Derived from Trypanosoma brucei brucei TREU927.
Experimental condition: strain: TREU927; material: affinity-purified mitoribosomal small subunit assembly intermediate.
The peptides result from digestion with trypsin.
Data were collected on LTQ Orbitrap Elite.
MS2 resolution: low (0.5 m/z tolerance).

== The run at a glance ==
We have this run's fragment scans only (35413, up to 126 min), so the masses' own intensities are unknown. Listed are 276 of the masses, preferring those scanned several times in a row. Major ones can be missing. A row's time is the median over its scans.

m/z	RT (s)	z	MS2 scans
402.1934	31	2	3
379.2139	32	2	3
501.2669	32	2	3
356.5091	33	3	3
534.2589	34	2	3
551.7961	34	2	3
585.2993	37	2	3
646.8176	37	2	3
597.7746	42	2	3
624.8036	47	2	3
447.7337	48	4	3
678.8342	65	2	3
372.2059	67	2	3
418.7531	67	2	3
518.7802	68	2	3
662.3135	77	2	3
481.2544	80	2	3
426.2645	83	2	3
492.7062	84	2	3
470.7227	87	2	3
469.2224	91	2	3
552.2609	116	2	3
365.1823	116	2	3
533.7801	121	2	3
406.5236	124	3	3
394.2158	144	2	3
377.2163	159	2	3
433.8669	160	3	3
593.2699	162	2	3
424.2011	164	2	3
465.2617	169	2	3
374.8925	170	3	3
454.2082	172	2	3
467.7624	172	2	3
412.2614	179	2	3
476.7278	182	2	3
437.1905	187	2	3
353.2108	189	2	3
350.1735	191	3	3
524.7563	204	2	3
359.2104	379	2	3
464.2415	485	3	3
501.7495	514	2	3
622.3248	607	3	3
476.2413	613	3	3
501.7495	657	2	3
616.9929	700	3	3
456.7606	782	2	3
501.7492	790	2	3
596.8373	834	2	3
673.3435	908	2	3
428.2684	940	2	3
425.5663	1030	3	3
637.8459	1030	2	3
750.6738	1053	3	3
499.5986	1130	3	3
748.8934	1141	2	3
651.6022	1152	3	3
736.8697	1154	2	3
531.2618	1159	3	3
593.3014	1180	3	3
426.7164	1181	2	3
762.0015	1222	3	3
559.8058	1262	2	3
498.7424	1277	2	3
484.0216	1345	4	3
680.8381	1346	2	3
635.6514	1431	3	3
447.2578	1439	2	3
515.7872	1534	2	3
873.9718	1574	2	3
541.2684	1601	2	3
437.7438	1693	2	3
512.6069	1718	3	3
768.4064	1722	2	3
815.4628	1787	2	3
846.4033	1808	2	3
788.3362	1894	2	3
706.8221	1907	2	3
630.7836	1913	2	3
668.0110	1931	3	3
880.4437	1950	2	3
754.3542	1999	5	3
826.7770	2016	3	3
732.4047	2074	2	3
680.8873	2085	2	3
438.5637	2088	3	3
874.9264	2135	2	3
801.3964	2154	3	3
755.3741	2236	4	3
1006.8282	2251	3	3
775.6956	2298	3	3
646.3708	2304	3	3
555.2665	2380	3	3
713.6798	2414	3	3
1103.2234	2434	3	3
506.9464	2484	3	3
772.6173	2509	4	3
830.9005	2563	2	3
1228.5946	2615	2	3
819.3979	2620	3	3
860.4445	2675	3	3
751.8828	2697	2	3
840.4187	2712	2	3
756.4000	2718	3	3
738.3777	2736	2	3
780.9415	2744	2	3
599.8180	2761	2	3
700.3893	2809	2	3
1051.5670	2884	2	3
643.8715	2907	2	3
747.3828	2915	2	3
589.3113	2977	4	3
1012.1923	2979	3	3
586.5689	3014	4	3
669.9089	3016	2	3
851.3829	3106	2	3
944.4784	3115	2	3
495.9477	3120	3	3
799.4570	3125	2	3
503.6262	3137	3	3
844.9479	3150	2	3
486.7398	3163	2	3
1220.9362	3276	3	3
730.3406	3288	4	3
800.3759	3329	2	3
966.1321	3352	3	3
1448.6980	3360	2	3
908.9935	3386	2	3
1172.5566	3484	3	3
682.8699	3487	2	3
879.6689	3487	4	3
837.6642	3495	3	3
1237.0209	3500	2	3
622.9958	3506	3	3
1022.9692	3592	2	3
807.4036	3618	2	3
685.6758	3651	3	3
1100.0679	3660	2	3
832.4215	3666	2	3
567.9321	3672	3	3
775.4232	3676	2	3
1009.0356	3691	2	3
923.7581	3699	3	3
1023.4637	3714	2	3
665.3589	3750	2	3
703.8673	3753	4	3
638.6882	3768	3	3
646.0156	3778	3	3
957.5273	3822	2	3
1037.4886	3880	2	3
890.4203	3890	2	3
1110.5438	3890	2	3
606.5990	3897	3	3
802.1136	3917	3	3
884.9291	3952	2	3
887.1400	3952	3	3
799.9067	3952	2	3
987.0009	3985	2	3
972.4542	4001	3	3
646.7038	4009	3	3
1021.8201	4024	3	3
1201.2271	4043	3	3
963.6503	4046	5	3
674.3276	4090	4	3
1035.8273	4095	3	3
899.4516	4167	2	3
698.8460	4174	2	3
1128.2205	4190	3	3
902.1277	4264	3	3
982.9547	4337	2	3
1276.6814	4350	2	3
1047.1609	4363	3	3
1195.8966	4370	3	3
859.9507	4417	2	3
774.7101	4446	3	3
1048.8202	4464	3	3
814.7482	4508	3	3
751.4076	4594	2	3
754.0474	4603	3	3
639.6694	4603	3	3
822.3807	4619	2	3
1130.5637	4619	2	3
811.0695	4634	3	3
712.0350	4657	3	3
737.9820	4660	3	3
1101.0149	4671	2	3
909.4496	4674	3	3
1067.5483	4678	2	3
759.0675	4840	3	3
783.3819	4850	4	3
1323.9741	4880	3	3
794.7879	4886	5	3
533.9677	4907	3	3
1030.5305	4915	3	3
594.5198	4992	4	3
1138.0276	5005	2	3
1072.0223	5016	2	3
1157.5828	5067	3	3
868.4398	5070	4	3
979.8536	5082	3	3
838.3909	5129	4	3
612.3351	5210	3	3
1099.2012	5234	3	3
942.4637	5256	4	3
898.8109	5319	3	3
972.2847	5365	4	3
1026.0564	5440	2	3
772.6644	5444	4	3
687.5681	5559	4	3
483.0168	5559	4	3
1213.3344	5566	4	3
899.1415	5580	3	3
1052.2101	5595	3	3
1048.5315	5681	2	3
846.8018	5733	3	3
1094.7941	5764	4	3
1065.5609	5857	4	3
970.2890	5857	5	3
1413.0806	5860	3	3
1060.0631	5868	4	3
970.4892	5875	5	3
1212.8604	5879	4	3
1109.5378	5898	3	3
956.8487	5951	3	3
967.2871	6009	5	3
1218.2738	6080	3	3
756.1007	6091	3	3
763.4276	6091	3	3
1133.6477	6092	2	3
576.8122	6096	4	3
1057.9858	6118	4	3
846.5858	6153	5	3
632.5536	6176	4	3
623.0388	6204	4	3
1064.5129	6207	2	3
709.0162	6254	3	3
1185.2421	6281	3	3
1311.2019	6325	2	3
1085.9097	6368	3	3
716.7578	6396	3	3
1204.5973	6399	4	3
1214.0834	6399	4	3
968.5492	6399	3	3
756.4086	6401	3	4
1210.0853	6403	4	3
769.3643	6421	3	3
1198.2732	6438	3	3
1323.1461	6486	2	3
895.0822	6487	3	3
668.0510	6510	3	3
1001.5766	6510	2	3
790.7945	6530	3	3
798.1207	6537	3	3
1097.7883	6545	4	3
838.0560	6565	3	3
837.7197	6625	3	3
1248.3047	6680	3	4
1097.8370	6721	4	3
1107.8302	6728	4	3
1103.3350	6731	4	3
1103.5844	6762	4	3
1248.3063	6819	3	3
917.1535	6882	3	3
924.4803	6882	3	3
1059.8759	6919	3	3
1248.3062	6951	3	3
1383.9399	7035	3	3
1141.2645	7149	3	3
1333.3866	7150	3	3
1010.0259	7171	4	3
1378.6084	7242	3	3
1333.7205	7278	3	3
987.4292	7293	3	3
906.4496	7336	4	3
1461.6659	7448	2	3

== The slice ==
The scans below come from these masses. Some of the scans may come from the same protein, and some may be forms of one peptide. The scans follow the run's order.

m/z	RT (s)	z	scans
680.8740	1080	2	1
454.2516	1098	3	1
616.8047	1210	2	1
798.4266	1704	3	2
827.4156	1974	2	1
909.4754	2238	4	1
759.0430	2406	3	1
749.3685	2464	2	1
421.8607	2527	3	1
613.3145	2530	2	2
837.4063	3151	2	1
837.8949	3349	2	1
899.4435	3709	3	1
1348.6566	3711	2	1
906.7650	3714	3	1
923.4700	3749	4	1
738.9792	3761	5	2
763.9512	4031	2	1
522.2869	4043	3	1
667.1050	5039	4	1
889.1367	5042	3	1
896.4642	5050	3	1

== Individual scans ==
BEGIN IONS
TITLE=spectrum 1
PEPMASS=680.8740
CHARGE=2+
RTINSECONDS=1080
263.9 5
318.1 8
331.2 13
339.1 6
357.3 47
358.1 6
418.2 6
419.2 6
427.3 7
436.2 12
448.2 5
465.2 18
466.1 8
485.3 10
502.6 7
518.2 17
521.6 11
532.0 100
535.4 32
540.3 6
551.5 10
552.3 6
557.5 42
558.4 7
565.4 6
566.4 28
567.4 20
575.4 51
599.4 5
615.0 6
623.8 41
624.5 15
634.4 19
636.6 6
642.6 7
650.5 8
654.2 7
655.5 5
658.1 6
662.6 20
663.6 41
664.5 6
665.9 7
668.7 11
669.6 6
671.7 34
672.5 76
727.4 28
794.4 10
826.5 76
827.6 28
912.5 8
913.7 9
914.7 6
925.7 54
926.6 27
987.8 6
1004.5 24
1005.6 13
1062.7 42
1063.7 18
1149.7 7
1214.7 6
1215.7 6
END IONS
Hits: {"NPSHVVC(+57.02)PLPLK": 0.99}
Peak identities: 532.0 y9++; 826.5 y7; 925.7 y8; 575.4 y10++; 357.3 y3; 1062.7 y9; 623.8 y11++; 671.7 precursor-H2O++; 535.4 b5; 727.4 y6; 827.6 y7 M+1; 566.4 y10-H2O++; 926.6 y8 M+1; 1004.5 b9; 567.4 y5; 634.4 b6; 1063.7 y9 M+1; 518.2 b5-NH3; 1005.6 b9 M+1; 436.2 b4; 794.4 b7; 551.5 b10++; 1149.7 y10; 419.2 b4-NH3; 358.1 y3 M+1; 1214.7 b11; 418.2 b4-H2O; 1215.7 b11 M+1

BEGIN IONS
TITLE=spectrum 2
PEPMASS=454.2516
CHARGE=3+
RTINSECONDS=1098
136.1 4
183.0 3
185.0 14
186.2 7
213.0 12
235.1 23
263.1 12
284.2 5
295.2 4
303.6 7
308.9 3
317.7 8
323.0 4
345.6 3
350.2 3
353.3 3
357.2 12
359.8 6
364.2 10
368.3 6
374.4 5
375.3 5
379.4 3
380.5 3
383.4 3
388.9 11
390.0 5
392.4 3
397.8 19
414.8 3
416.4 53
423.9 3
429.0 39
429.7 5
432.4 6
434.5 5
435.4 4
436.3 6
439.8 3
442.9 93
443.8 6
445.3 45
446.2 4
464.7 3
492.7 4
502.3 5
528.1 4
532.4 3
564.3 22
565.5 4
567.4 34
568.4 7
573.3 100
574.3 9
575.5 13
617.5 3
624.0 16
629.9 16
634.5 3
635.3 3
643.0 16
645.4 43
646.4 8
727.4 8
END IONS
Same neutral mass as scan 1, in a different charge state and at about the same time. The peaks in common include scan 1's b4, y3, y5, y6, y10++ and y11++.
Hits: {"NPSHVVC(+57.02)PLPLK": 0.90}
Peak identities: 416.4 y11+++; 567.4 y5; 397.8 b7++; 624.0 y11++; 575.5 y10++; 357.2 y3; 388.9 b7-H2O++; 364.2 y6++; 727.4 y6; 568.4 y5 M+1; 436.3 b4

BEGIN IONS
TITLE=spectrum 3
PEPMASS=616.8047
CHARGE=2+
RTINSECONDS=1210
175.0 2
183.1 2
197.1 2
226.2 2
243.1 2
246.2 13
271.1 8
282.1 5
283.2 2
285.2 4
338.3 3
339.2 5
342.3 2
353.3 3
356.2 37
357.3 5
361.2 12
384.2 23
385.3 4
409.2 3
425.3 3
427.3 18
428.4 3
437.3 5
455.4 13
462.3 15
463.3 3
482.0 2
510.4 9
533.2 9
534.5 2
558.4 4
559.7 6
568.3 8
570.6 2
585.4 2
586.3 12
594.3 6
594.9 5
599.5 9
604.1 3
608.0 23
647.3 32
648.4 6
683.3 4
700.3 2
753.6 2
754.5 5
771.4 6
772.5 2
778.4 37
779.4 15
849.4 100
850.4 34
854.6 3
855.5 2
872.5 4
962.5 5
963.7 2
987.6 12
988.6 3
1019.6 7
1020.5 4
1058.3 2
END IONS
Hits: {"GGVGIAMNATDAR": 0.99}
Peak identities: 849.4 y8; 778.4 y7; 356.2 a5; 850.4 y8 M+1; 647.3 y6; 384.2 b5; 608.0 precursor-H2O++; 427.3 a6; 779.4 y7 M+1; 462.3 y4; 246.2 y2; 455.4 b6; 987.6 b11; 361.2 y3; 586.3 b7; 510.4 y10++; 533.2 y5; 271.1 b4; 568.3 b7-H2O; 1019.6 y10; 771.4 b9; 648.4 y6 M+1; 962.5 y9; 437.3 b6-H2O; 683.3 b8-NH3; 385.3 b5 M+1; 1020.5 y10 M+1; 872.5 b10; 558.4 a7; 854.6 b10-H2O; 988.6 b11 M+1; 463.3 y4 M+1; 425.3 y8++; 243.1 a4; 175.0 y1; 700.3 b8; 772.5 b9 M+1; 753.6 b9-H2O; 963.7 y9 M+1

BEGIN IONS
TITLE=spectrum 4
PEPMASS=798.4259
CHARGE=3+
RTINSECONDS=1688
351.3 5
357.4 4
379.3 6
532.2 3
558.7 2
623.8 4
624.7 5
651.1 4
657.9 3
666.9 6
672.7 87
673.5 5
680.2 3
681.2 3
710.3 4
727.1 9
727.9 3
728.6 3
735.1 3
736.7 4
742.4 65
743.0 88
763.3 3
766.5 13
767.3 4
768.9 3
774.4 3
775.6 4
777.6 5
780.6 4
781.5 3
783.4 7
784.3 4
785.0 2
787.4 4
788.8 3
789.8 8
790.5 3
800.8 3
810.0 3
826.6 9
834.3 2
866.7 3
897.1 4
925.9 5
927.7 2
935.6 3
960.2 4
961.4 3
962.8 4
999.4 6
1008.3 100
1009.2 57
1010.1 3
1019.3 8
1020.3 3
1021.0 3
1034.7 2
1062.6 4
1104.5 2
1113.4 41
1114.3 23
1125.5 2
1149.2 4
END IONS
Compared with scan 1, the neutral mass is about 1032.52 Da heavier. Shared peaks include scan 1's y3, y7 and y9.
Hits: {"PAPLPGEDQKNPSHVVC(+57.02)PLPLK": 0.99}
Peak identities: 1008.3 y18++; 672.7 y18+++; 742.4 y20+++; 1113.4 y20++; 766.5 y21+++; 826.6 y7; 1019.3 b19++; 379.3 b4; 777.6 b8; 1062.6 y9; 357.4 y3; 866.7 y15++; 735.1 b14++

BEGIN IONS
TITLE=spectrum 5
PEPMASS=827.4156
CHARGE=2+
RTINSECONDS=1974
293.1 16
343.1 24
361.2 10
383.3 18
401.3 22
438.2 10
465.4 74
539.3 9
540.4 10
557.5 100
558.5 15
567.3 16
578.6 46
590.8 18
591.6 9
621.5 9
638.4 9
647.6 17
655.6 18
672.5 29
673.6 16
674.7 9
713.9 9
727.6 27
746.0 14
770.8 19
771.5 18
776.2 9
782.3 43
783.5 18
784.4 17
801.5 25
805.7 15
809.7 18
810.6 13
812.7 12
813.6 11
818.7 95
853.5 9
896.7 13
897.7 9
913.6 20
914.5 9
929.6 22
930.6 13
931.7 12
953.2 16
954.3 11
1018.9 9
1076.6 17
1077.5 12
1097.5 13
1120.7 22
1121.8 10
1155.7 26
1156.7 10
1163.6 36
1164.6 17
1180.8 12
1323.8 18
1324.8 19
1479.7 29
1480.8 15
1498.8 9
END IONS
Hits: {"ISC(+57.02)ISYEEDIIRR": 0.99}
Peak identities: 557.5 y4; 818.7 precursor-H2O++; 1163.6 y9-NH3; 1479.7 b12; 672.5 y5; 727.6 y11++; 801.5 y6; 343.1 b3-H2O; 401.3 y6++; 1324.8 b11 M+1; 1323.8 b11; 647.6 y10++; 1164.6 y9-NH3 M+1; 1076.6 y8-NH3; 673.6 y5 M+1; 558.5 y4 M+1; 1480.8 b12 M+1; 1097.5 b9; 1077.5 y8-NH3 M+1; 540.4 y4-NH3; 361.2 b3; 853.5 b7

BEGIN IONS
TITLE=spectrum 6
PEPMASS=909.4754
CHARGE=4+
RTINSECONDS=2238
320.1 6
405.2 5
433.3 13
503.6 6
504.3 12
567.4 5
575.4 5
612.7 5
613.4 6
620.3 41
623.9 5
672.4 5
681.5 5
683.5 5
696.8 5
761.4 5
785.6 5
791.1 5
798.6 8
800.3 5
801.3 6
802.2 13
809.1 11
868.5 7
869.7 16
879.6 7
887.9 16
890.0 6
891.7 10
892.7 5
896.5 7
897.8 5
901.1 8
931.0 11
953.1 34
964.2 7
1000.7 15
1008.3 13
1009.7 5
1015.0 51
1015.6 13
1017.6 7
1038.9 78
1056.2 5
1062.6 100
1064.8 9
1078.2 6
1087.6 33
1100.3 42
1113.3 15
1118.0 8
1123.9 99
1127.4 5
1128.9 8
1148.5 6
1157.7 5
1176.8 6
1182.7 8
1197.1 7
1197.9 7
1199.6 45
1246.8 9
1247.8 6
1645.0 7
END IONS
Hits: {"QHALAAWSYGRPAPLPGEDQKNPSHVVC(+57.02)PLPLK picked at isotope +1": 0.95}
Peak identities: 1062.6 y9; 1123.9 y31+++; 1038.9 y28+++; 1015.0 y27+++; 1100.3 y30+++; 953.1 y26+++; 887.9 b17++; 869.7 y24+++; 1000.7 b19-H2O++; 1113.3 y20++; 433.3 b4-NH3 or b8++; 1008.3 y18++; 504.3 b5-NH3; 931.0 y16++; 809.1 y14++; 1246.8 y11; 1064.8 y19++ or b20-H2O++; 798.6 y22+++; 1197.1 y22++; 320.1 b3-NH3; 1148.5 y21++; 1247.8 y11 M+1; 623.9 y11++; 1009.7 b19++; 761.4 b7-NH3; 567.4 y5

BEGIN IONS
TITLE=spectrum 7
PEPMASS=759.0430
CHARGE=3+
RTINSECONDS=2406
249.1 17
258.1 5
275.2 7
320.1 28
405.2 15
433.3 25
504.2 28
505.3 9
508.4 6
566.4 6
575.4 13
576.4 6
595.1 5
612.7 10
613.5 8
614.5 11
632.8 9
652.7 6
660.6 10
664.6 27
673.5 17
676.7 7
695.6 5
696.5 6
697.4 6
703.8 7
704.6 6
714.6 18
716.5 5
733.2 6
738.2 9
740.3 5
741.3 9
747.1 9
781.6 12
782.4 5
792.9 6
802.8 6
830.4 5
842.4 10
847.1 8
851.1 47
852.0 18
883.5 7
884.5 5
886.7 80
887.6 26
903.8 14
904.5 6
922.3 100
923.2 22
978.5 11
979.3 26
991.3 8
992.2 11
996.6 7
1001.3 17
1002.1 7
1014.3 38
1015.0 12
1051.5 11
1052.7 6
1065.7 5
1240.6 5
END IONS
Hits: {"(-17.03)-QHALAAWSYGRPAPLPGEDQK": 0.99}
Peak identities: 922.3 y17++; 886.7 y16++; 851.1 y15++; 1014.3 y19++; 504.2 b5; 320.1 b3; 433.3 b4; 714.6 y13++; 249.1 b2; 1001.3 b19++; 673.5 y6; 405.2 a4; 575.4 b6; 1051.5 y10; 978.5 y18++; 992.2 b19-H2O++; 612.7 b11++; 632.8 y12++; 505.3 b5 M+1; 883.5 y8; 275.2 y2; 792.9 b15-H2O++; 1052.7 y10 M+1; 830.4 b8-H2O; 258.1 y2-NH3

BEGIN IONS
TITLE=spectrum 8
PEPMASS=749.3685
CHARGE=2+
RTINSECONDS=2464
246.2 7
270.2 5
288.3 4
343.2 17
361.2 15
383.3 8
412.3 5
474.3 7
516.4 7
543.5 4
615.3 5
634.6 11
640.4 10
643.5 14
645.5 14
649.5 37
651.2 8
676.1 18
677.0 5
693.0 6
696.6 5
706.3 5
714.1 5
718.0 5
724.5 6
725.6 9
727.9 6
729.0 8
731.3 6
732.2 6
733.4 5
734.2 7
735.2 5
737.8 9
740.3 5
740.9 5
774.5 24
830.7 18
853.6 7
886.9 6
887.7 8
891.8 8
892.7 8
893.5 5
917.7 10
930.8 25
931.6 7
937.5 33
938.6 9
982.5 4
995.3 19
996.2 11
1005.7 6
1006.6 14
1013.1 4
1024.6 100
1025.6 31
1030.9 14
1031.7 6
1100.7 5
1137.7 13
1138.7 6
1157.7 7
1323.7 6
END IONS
Compared with scan 5, the neutral mass is about 156.09 Da lighter. Shared peaks include scan 5's b3, b7 and b11. Shifted by that mass, divided by the ion's charge: that scan's y5 to 516.4 (y4 here), y6 to 645.5 (y5 here), y11++ to 649.5 (y10++ here).
Hits: {"ISC(+57.02)ISYEEDIIR": 0.99}
Peak identities: 1024.6 y8; 649.5 y10++; 937.5 y7; 1025.6 y8 M+1; 774.5 y6; 343.2 b3-H2O; 361.2 b3; 645.5 y5; 1006.6 y8-H2O; 1137.7 y9; 640.4 y10-H2O++; 938.6 y7 M+1; 383.3 y3-H2O; 474.3 b4; 516.4 y4; 853.6 b7; 693.0 y11++; 724.5 b6; 1138.7 y9 M+1; 1323.7 b11; 270.2 y2-H2O; 288.3 y2; 982.5 b8

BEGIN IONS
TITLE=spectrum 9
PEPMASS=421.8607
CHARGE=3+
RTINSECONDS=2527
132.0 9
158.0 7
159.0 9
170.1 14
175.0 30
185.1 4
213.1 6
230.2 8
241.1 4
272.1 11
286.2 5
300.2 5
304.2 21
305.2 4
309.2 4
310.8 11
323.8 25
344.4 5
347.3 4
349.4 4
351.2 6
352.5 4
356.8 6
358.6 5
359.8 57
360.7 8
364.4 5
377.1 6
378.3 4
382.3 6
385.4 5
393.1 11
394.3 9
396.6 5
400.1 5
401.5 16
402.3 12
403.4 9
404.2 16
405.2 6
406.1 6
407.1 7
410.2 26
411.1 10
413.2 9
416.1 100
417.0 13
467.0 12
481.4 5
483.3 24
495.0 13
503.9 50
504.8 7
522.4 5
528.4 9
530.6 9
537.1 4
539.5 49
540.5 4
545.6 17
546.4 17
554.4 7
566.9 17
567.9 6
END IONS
Hits: {"WAPLPDELER plus a calcium ion in place of two protons (+37.947 Da), site not determined": 0.90}
Peak identities: 416.1 precursor-H2O+++; 359.8 b6++; 503.9 y8++; 539.5 y9++; 175.0 y1; 304.2 y2; 159.0 immonium W

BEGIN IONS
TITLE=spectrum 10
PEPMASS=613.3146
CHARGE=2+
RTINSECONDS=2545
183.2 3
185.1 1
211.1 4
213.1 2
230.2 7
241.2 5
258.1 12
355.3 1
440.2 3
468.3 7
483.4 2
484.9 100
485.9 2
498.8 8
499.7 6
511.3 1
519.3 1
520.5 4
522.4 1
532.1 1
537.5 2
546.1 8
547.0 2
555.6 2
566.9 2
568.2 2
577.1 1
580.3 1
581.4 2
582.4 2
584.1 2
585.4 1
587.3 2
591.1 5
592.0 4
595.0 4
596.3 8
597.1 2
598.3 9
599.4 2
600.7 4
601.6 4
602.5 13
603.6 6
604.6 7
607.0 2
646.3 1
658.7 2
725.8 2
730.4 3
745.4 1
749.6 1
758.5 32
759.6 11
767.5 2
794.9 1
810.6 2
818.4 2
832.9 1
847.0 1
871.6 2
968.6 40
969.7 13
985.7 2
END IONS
Hits: {"WAPLPDELER": 0.99}
Peak identities: 484.9 y8++; 968.6 y8; 758.5 y6; 969.7 y8 M+1; 258.1 b2; 759.6 y6 M+1; 468.3 b4; 230.2 a2; 520.5 y9++; 440.2 a4; 871.6 y7

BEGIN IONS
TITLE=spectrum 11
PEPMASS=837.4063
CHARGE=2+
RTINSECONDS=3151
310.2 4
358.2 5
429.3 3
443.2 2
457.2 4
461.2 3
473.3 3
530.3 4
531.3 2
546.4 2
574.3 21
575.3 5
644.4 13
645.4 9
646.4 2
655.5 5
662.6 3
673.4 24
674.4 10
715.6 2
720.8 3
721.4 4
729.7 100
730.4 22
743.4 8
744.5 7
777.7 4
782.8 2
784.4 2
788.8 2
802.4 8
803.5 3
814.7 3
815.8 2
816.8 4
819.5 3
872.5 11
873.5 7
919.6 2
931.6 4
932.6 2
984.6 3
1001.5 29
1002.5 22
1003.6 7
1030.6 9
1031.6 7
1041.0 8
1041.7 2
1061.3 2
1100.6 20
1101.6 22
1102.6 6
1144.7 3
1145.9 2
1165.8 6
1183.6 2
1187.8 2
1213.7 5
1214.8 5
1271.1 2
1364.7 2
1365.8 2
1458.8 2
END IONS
Hits: {"TDPFLVEEVNGYYK": 0.99}
Peak identities: 729.7 y12++; 1001.5 y8; 673.4 b6; 1002.5 y8 M+1; 574.3 b5; 1100.6 y9; 644.4 y5; 872.5 y7; 674.4 b6 M+1; 1030.6 b9; 743.4 y6; 802.4 b7; 873.5 y7 M+1; 1031.6 b9 M+1; 655.5 b6-H2O; 575.3 b5 M+1; 1213.7 y10; 931.6 b8; 530.3 y4; 310.2 y2; 473.3 y3; 803.5 b7 M+1; 1144.7 b10; 461.2 b4; 1145.9 b10 M+1; 1364.7 b12; 1365.8 b12 M+1; 932.6 b8 M+1; 443.2 b4-H2O; 546.4 a5; 1183.6 b11-H2O; 784.4 b7-H2O

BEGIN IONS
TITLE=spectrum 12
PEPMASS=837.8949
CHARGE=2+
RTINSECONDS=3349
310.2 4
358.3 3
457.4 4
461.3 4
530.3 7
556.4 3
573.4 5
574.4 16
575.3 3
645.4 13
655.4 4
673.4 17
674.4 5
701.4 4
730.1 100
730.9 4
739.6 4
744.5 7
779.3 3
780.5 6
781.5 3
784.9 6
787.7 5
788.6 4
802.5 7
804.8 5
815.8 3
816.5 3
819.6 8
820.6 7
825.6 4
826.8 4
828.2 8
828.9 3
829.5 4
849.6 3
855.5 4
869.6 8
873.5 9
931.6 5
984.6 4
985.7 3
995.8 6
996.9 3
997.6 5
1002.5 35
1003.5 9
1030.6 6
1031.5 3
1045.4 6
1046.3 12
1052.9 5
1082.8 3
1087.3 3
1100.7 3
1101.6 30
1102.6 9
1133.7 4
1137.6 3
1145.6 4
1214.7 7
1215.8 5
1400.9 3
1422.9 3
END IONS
Compared with scan 11, the neutral mass is about 0.98 Da heavier. Shared peaks include that scan's b5, b6, b7, b8, b9, y2, y4 and y12++.
Hits: {"TDPFLVEEVN(+0.98)GYYK": 0.99}
Peak identities: 730.1 y12++; 1002.5 y8; 1101.6 y9; 673.4 b6; 574.4 b5; 645.4 y5; 1102.6 y9 M+1; 873.5 y7; 1003.5 y8 M+1; 1214.7 y10; 530.3 y4; 802.5 b7; 744.5 y6; 1030.6 b9; 931.6 b8; 1215.8 y10 M+1; 674.4 b6 M+1; 655.4 b6-H2O; 461.3 b4; 310.2 y2; 984.6 y8-H2O; 855.5 y7-H2O; 1145.6 b10; 556.4 b5-H2O; 575.3 b5 M+1; 1031.5 b9 M+1

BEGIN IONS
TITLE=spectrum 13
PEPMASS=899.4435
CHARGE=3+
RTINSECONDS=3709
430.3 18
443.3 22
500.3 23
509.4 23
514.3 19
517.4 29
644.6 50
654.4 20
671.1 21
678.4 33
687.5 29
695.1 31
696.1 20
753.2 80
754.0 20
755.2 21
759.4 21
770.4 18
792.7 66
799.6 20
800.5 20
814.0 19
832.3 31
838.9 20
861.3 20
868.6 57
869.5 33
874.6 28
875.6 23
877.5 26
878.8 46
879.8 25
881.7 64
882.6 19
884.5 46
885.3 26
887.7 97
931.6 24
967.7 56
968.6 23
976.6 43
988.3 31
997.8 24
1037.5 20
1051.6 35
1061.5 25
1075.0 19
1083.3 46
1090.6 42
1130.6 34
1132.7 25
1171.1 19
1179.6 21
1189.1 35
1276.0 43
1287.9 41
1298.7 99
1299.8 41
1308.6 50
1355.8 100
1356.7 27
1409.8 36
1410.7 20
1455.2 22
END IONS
Hits: {"ALTDQTC(+57.02)EFIETPTLDSSAVEQLK": 0.90}
Peak identities: 644.6 y12++; 1308.6 b11; 1276.0 b23++; 976.6 y9; 1090.6 b20++; 1287.9 y12; 1409.8 b12; 695.1 y13++; 517.4 y4; 687.5 y6; 500.3 y4-NH3; 759.4 y14++; 1179.6 b10; 1410.7 b12 M+1; 861.3 b15++

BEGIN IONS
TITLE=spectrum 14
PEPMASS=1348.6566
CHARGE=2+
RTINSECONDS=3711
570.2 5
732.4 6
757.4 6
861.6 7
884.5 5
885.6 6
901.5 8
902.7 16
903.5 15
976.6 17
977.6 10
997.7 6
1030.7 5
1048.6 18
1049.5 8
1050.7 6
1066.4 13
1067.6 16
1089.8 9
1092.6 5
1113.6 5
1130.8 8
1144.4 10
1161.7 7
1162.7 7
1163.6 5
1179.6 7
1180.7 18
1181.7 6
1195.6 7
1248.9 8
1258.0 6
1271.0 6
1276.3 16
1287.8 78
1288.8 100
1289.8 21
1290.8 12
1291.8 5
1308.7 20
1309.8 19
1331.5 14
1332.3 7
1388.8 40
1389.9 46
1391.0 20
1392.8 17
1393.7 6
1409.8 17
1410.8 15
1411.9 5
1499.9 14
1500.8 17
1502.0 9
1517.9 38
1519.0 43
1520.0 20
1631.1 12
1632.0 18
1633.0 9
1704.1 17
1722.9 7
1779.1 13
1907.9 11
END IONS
The same neutral mass as scan 13, in a different charge state and at about the same time. Recurring here: scan 13's b10, b11, b12, y9 and y12.
Hits: {"ALTDQTC(+57.02)EFIETPTLDSSAVEQLK": 0.90}
Peak identities: 1287.8 y12; 1519.0 y14 M+1; 1388.8 y13; 1517.9 y14; 1308.7 b11; 1309.8 b11 M+1; 1048.6 b9-H2O; 1500.8 y14-NH3; 976.6 y9; 1409.8 b12; 1410.8 b12 M+1; 1499.9 y14-H2O; 1066.4 b9; 1631.1 y15; 977.6 y9 M+1; 1502.0 y14-NH3 M+1; 1089.8 y10; 901.5 b8-H2O; 1162.7 b10-NH3; 1179.6 b10; 1161.7 b10-H2O; 861.6 y8; 757.4 y7-NH3; 1163.6 b10-NH3 M+1

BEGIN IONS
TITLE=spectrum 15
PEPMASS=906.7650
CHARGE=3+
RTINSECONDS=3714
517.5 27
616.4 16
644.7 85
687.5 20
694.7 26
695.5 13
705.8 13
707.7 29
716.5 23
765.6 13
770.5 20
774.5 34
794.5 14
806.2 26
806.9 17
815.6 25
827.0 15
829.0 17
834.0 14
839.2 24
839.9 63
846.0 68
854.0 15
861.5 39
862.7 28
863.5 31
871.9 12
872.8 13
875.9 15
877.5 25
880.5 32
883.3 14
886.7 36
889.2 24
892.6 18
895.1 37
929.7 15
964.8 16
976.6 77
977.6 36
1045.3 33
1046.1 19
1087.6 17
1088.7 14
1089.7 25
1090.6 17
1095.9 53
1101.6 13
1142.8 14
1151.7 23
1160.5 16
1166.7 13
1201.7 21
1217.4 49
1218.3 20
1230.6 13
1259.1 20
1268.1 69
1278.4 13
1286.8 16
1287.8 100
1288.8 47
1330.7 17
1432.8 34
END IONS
Compared with scan 13, the neutral mass is about 21.96 Da heavier. Recurring here: that scan's y4, y6, y9, y12 and y12++. Shifted by that mass, divided by the ion's charge: scan 13's b10 to 1201.7, b11 to 1330.7, b15++ to 871.9, b20++ to 1101.6, b23++ to 1286.8.
Hits: {"ALTDQTC(+57.02)EFIETPTLDSSAVEQLK and a sodium ion in place of a proton (+21.982 Da), position not fixed by the fragments": 0.90}
Peak identities: 1287.8 y12; 644.7 y12++; 976.6 y9; 1268.1 y22++; 1095.9 y19++; 1217.4 y21++; 1288.8 y12 M+1; 861.5 y8; 977.6 y9 M+1; 774.5 y7; 1045.3 y18++; 517.5 y4; 1089.7 y10; 815.6 b14++; 716.5 b12++; 1201.7 b10; 687.5 y6; 1330.7 b11; 1090.6 y10 M+1; 616.4 y5; 1286.8 b23++; 929.7 b16++; 1101.6 b20++; 871.9 b15++

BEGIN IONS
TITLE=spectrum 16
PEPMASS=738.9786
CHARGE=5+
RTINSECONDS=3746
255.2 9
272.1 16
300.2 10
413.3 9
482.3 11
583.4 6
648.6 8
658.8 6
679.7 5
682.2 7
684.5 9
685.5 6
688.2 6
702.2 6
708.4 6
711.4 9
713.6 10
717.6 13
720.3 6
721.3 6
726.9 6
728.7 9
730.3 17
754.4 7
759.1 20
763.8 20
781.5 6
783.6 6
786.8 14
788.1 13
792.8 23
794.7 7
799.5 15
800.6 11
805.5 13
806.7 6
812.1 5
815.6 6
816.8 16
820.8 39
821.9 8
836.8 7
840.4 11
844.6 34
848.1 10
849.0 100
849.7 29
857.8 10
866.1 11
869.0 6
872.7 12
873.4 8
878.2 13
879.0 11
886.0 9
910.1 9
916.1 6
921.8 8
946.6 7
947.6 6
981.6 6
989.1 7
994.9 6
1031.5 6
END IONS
Hits: {"WLLIDMRPNHYISPSHTLLSPC(+57.02)LFDTTAVHR": 0.99}
Peak identities: 820.8 b13++; 792.8 b20+++; 759.1 y13++; 272.1 a2; 799.5 y7; 866.1 y15++; 482.3 y4; 300.2 b2; 413.3 b3; 684.5 y6; 946.6 y8; 754.4 b6-H2O; 869.0 b14++; 583.4 y5; 815.6 y14++; 658.8 y11++; 781.5 y7-H2O

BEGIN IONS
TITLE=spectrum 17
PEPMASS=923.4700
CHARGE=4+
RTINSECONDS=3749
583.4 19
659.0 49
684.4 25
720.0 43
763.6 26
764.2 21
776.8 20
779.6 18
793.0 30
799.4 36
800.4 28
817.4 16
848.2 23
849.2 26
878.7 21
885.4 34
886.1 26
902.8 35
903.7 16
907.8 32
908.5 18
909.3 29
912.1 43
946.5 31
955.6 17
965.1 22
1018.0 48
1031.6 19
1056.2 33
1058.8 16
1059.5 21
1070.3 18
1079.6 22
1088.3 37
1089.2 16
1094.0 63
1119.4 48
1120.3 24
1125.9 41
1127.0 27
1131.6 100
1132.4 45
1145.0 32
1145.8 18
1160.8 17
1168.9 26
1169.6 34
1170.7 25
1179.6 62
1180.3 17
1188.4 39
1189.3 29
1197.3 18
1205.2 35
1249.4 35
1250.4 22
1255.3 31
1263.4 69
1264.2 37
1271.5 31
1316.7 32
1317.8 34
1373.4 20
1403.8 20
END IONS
Same neutral mass as scan 16, at another charge and at about the same time. Recurring here: that scan's y5, y6, y7, y8 and y11++.
Hits: {"WLLIDMRPNHYISPSHTLLSPC(+57.02)LFDTTAVHR": 0.99}
Peak identities: 1131.6 y29+++; 659.0 y11++; 1188.4 b20++; 1088.3 b18++; 799.4 y7; 1056.2 y27+++; 1316.7 y11 or b22++; 1145.0 b19++; 946.5 y8; 763.6 b19+++; 684.4 y6; 965.1 b24+++; 1059.5 y9; 1373.4 b23++ or y24-H2O++; 1403.8 y12; 1031.6 b17++; 583.4 y5; 1070.3 y19++

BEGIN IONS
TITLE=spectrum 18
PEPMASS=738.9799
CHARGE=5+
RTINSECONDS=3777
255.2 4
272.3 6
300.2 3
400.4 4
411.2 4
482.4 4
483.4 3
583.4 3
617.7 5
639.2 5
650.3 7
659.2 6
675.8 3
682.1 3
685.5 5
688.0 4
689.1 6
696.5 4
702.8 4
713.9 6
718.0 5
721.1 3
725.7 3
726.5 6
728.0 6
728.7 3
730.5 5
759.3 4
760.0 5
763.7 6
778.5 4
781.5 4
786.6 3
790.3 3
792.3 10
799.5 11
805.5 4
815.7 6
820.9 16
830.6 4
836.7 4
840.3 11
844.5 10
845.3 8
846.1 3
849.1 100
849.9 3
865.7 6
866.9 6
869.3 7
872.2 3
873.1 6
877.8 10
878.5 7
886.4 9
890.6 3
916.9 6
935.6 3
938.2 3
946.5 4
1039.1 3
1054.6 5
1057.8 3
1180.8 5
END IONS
The same precursor as scan 16. Shared peaks include scan 16's b2, b13++, y4, y5, y7 and y8.
Hits: {"WLLIDMRPNHYISPSHTLLSPC(+57.02)LFDTTAVHR": 0.99}
Peak identities: 820.9 b13++; 799.5 y7; 272.3 a2; 482.4 y4; 411.2 y3; 946.5 y8; 583.4 y5; 300.2 b2

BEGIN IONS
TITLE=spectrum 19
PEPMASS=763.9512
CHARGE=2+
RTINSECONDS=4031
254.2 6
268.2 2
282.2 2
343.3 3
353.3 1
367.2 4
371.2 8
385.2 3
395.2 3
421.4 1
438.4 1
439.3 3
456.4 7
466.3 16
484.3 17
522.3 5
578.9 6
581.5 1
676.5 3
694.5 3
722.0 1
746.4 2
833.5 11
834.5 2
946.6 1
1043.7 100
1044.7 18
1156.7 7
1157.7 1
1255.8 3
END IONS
Hits: {"ATVVLPLPDLYGIR": 0.90}
Peak identities: 1043.7 y9; 1044.7 y9 M+1; 484.3 b5; 466.3 b5-H2O; 833.5 y7; 371.2 b4; 1156.7 y10; 456.4 a5; 578.9 y10++; 254.2 b3-H2O; 522.3 y9++; 1255.8 y11; 694.5 b7; 676.5 b7-H2O; 343.3 a4; 834.5 y7 M+1; 946.6 y8; 353.3 b4-H2O; 581.5 b6; 1157.7 y10 M+1

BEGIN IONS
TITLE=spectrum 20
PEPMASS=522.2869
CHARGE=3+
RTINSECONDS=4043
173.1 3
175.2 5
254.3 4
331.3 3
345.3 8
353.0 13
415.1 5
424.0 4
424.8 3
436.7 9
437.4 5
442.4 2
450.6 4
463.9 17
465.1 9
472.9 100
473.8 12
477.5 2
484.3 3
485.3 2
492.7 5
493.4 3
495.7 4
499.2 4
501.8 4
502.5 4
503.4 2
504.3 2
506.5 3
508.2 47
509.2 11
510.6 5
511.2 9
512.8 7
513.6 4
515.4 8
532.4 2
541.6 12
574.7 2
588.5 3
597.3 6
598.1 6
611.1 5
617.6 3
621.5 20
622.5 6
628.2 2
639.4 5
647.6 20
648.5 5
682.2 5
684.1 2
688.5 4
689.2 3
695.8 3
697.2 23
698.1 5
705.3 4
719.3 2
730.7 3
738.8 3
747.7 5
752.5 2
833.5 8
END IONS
Hits: {"ATVVLPLPDLYGIR with a potassium ion in place of a proton (+37.956 Da) (unlocalised)": 0.90}
Peak identities: 472.9 b9++; 508.2 y4; 697.2 y12++; 647.6 y11++; 621.5 y5; 463.9 b9-H2O++; 541.6 y9++; 509.2 y4 M+1; 436.7 y7++; 345.3 y3; 622.5 y5 M+1; 175.2 y1; 173.1 b2

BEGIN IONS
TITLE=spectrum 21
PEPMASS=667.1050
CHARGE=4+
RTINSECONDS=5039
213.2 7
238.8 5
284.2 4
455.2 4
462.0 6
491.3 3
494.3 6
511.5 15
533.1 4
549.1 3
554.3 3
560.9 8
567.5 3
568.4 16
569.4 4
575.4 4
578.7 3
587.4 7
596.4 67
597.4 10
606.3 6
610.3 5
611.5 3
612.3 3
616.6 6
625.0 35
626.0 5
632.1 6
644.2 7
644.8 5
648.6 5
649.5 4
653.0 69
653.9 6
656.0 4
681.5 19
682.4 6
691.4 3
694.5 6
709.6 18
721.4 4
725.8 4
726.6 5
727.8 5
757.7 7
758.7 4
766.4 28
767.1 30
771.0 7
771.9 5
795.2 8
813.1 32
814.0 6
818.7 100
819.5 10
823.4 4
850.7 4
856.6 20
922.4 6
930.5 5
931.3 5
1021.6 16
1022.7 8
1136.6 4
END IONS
Hits: {"VLAAMHAIDVLNILGFHLMDGSTAR": 0.99}
Peak identities: 818.7 y23+++; 653.0 y12++; 596.4 y11++; 625.0 b12++; 766.4 y14++ or b15++; 856.6 y24+++; 681.5 b13++; 709.6 y13++; 1021.6 b10; 511.5 b10++ or y14+++; 1022.7 b10 M+1; 213.2 b2; 922.4 b9; 606.3 y6; 694.5 b7; 284.2 b3; 491.3 y5

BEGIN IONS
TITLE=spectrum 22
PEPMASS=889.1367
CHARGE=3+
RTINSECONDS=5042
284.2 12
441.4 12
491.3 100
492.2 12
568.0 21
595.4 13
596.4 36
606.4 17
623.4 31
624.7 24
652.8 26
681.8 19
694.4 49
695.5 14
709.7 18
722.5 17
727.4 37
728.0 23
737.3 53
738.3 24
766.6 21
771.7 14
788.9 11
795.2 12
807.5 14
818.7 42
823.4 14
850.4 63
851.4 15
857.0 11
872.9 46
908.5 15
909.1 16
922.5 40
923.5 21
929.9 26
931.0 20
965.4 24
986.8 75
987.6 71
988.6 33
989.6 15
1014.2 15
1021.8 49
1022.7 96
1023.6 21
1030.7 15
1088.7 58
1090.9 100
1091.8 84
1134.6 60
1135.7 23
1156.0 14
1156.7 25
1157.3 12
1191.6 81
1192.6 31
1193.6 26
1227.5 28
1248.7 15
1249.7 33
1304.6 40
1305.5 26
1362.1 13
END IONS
The same neutral mass as scan 21, in a different charge state and at about the same time. The peaks in common include scan 21's b7, b9, b12++, y5, y11++, y12++, y13++ and y23+++.
Hits: {"VLAAMHAIDVLNILGFHLMDGSTAR": 0.99}
Peak identities: 491.3 y5; 1090.9 y20++; 1191.6 y11; 986.8 y18++; 850.4 y8; 1134.6 b11 or y10; 737.3 y7; 1021.8 y19++ or b19-H2O++; 694.4 b7; 872.9 y16++; 818.7 y23+++; 922.5 b9; 1304.6 y12; 727.4 y20+++; 596.4 y11++; 623.4 b6; 1192.6 y11 M+1; 1227.5 y23++; 929.9 y17++; 1305.5 y12 M+1; 652.8 y12++; 738.3 y7 M+1; 624.7 b12++; 965.4 b18++; 568.0 b11++ or y10++; 766.6 y14++ or b15++; 923.5 b9 M+1; 709.7 y13++; 908.5 b17++; 1030.7 b19++; 851.4 y8 M+1; 1248.7 b12; 807.5 b8; 823.4 y15++; 695.5 b7 M+1; 1156.0 y21++; 492.2 y5 M+1; 284.2 b3

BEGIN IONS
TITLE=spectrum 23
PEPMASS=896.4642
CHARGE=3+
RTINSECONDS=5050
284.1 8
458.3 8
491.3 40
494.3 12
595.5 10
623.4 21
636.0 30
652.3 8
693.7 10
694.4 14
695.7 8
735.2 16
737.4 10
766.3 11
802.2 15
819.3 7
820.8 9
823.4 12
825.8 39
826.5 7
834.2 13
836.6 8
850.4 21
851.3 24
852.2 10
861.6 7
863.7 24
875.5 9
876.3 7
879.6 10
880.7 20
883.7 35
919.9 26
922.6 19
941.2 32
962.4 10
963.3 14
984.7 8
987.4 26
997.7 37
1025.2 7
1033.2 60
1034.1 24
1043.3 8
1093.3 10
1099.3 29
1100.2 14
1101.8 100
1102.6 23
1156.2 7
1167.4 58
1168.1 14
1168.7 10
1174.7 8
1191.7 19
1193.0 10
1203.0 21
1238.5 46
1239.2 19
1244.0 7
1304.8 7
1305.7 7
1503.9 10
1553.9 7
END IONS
Hits: no confident match

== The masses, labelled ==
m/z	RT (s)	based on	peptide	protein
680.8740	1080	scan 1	NPSHVVC(+57.02)PLPLK	REH2
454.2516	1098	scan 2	NPSHVVC(+57.02)PLPLK	REH2
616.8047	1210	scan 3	GGVGIAMNATDAR	REH2
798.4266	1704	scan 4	PAPLPGEDQKNPSHVVC(+57.02)PLPLK	REH2
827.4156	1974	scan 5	ISC(+57.02)ISYEEDIIRR	REH2
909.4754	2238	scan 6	QHALAAWSYGRPAPLPGEDQKNPSHVVC(+57.02)PLPLK picked at isotope +1	REH2
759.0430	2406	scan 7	(-17.03)-QHALAAWSYGRPAPLPGEDQK	REH2
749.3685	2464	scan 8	ISC(+57.02)ISYEEDIIR	REH2
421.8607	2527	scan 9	WAPLPDELER with a calcium ion in place of two protons (+37.947 Da) (unlocalised)	REH2
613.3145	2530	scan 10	WAPLPDELER	REH2
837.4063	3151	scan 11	TDPFLVEEVNGYYK	REH2
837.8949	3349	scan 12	TDPFLVEEVN(+0.98)GYYK	REH2
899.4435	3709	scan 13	ALTDQTC(+57.02)EFIETPTLDSSAVEQLK	REH2
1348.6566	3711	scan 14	ALTDQTC(+57.02)EFIETPTLDSSAVEQLK	REH2
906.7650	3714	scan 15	ALTDQTC(+57.02)EFIETPTLDSSAVEQLK + a sodium ion in place of a proton (+21.982 Da) (site open)	REH2
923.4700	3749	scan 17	WLLIDMRPNHYISPSHTLLSPC(+57.02)LFDTTAVHR	REH2
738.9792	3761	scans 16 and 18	WLLIDMRPNHYISPSHTLLSPC(+57.02)LFDTTAVHR	REH2
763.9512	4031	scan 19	ATVVLPLPDLYGIR	REH2
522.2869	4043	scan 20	ATVVLPLPDLYGIR with a potassium ion in place of a proton (+37.956 Da) (unlocalised)	REH2
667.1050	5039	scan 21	VLAAMHAIDVLNILGFHLMDGSTAR	REH2
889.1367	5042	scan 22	VLAAMHAIDVLNILGFHLMDGSTAR	REH2
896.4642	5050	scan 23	unknown	-

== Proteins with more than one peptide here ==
- Scans 1, 2, 3, 4, 5, 6, 7, 8, 9, 10, 11, 12, 13, 14, 15, 16, 17, 18, 19, 20, 21 and 22: 13 peptides of RNA editing associated helicase 2 (REH2, Q581T1). These scans cover residues 187-196, 221-251, 339-371, 381-393, 396-419 and 430-495 of its 2167 residues.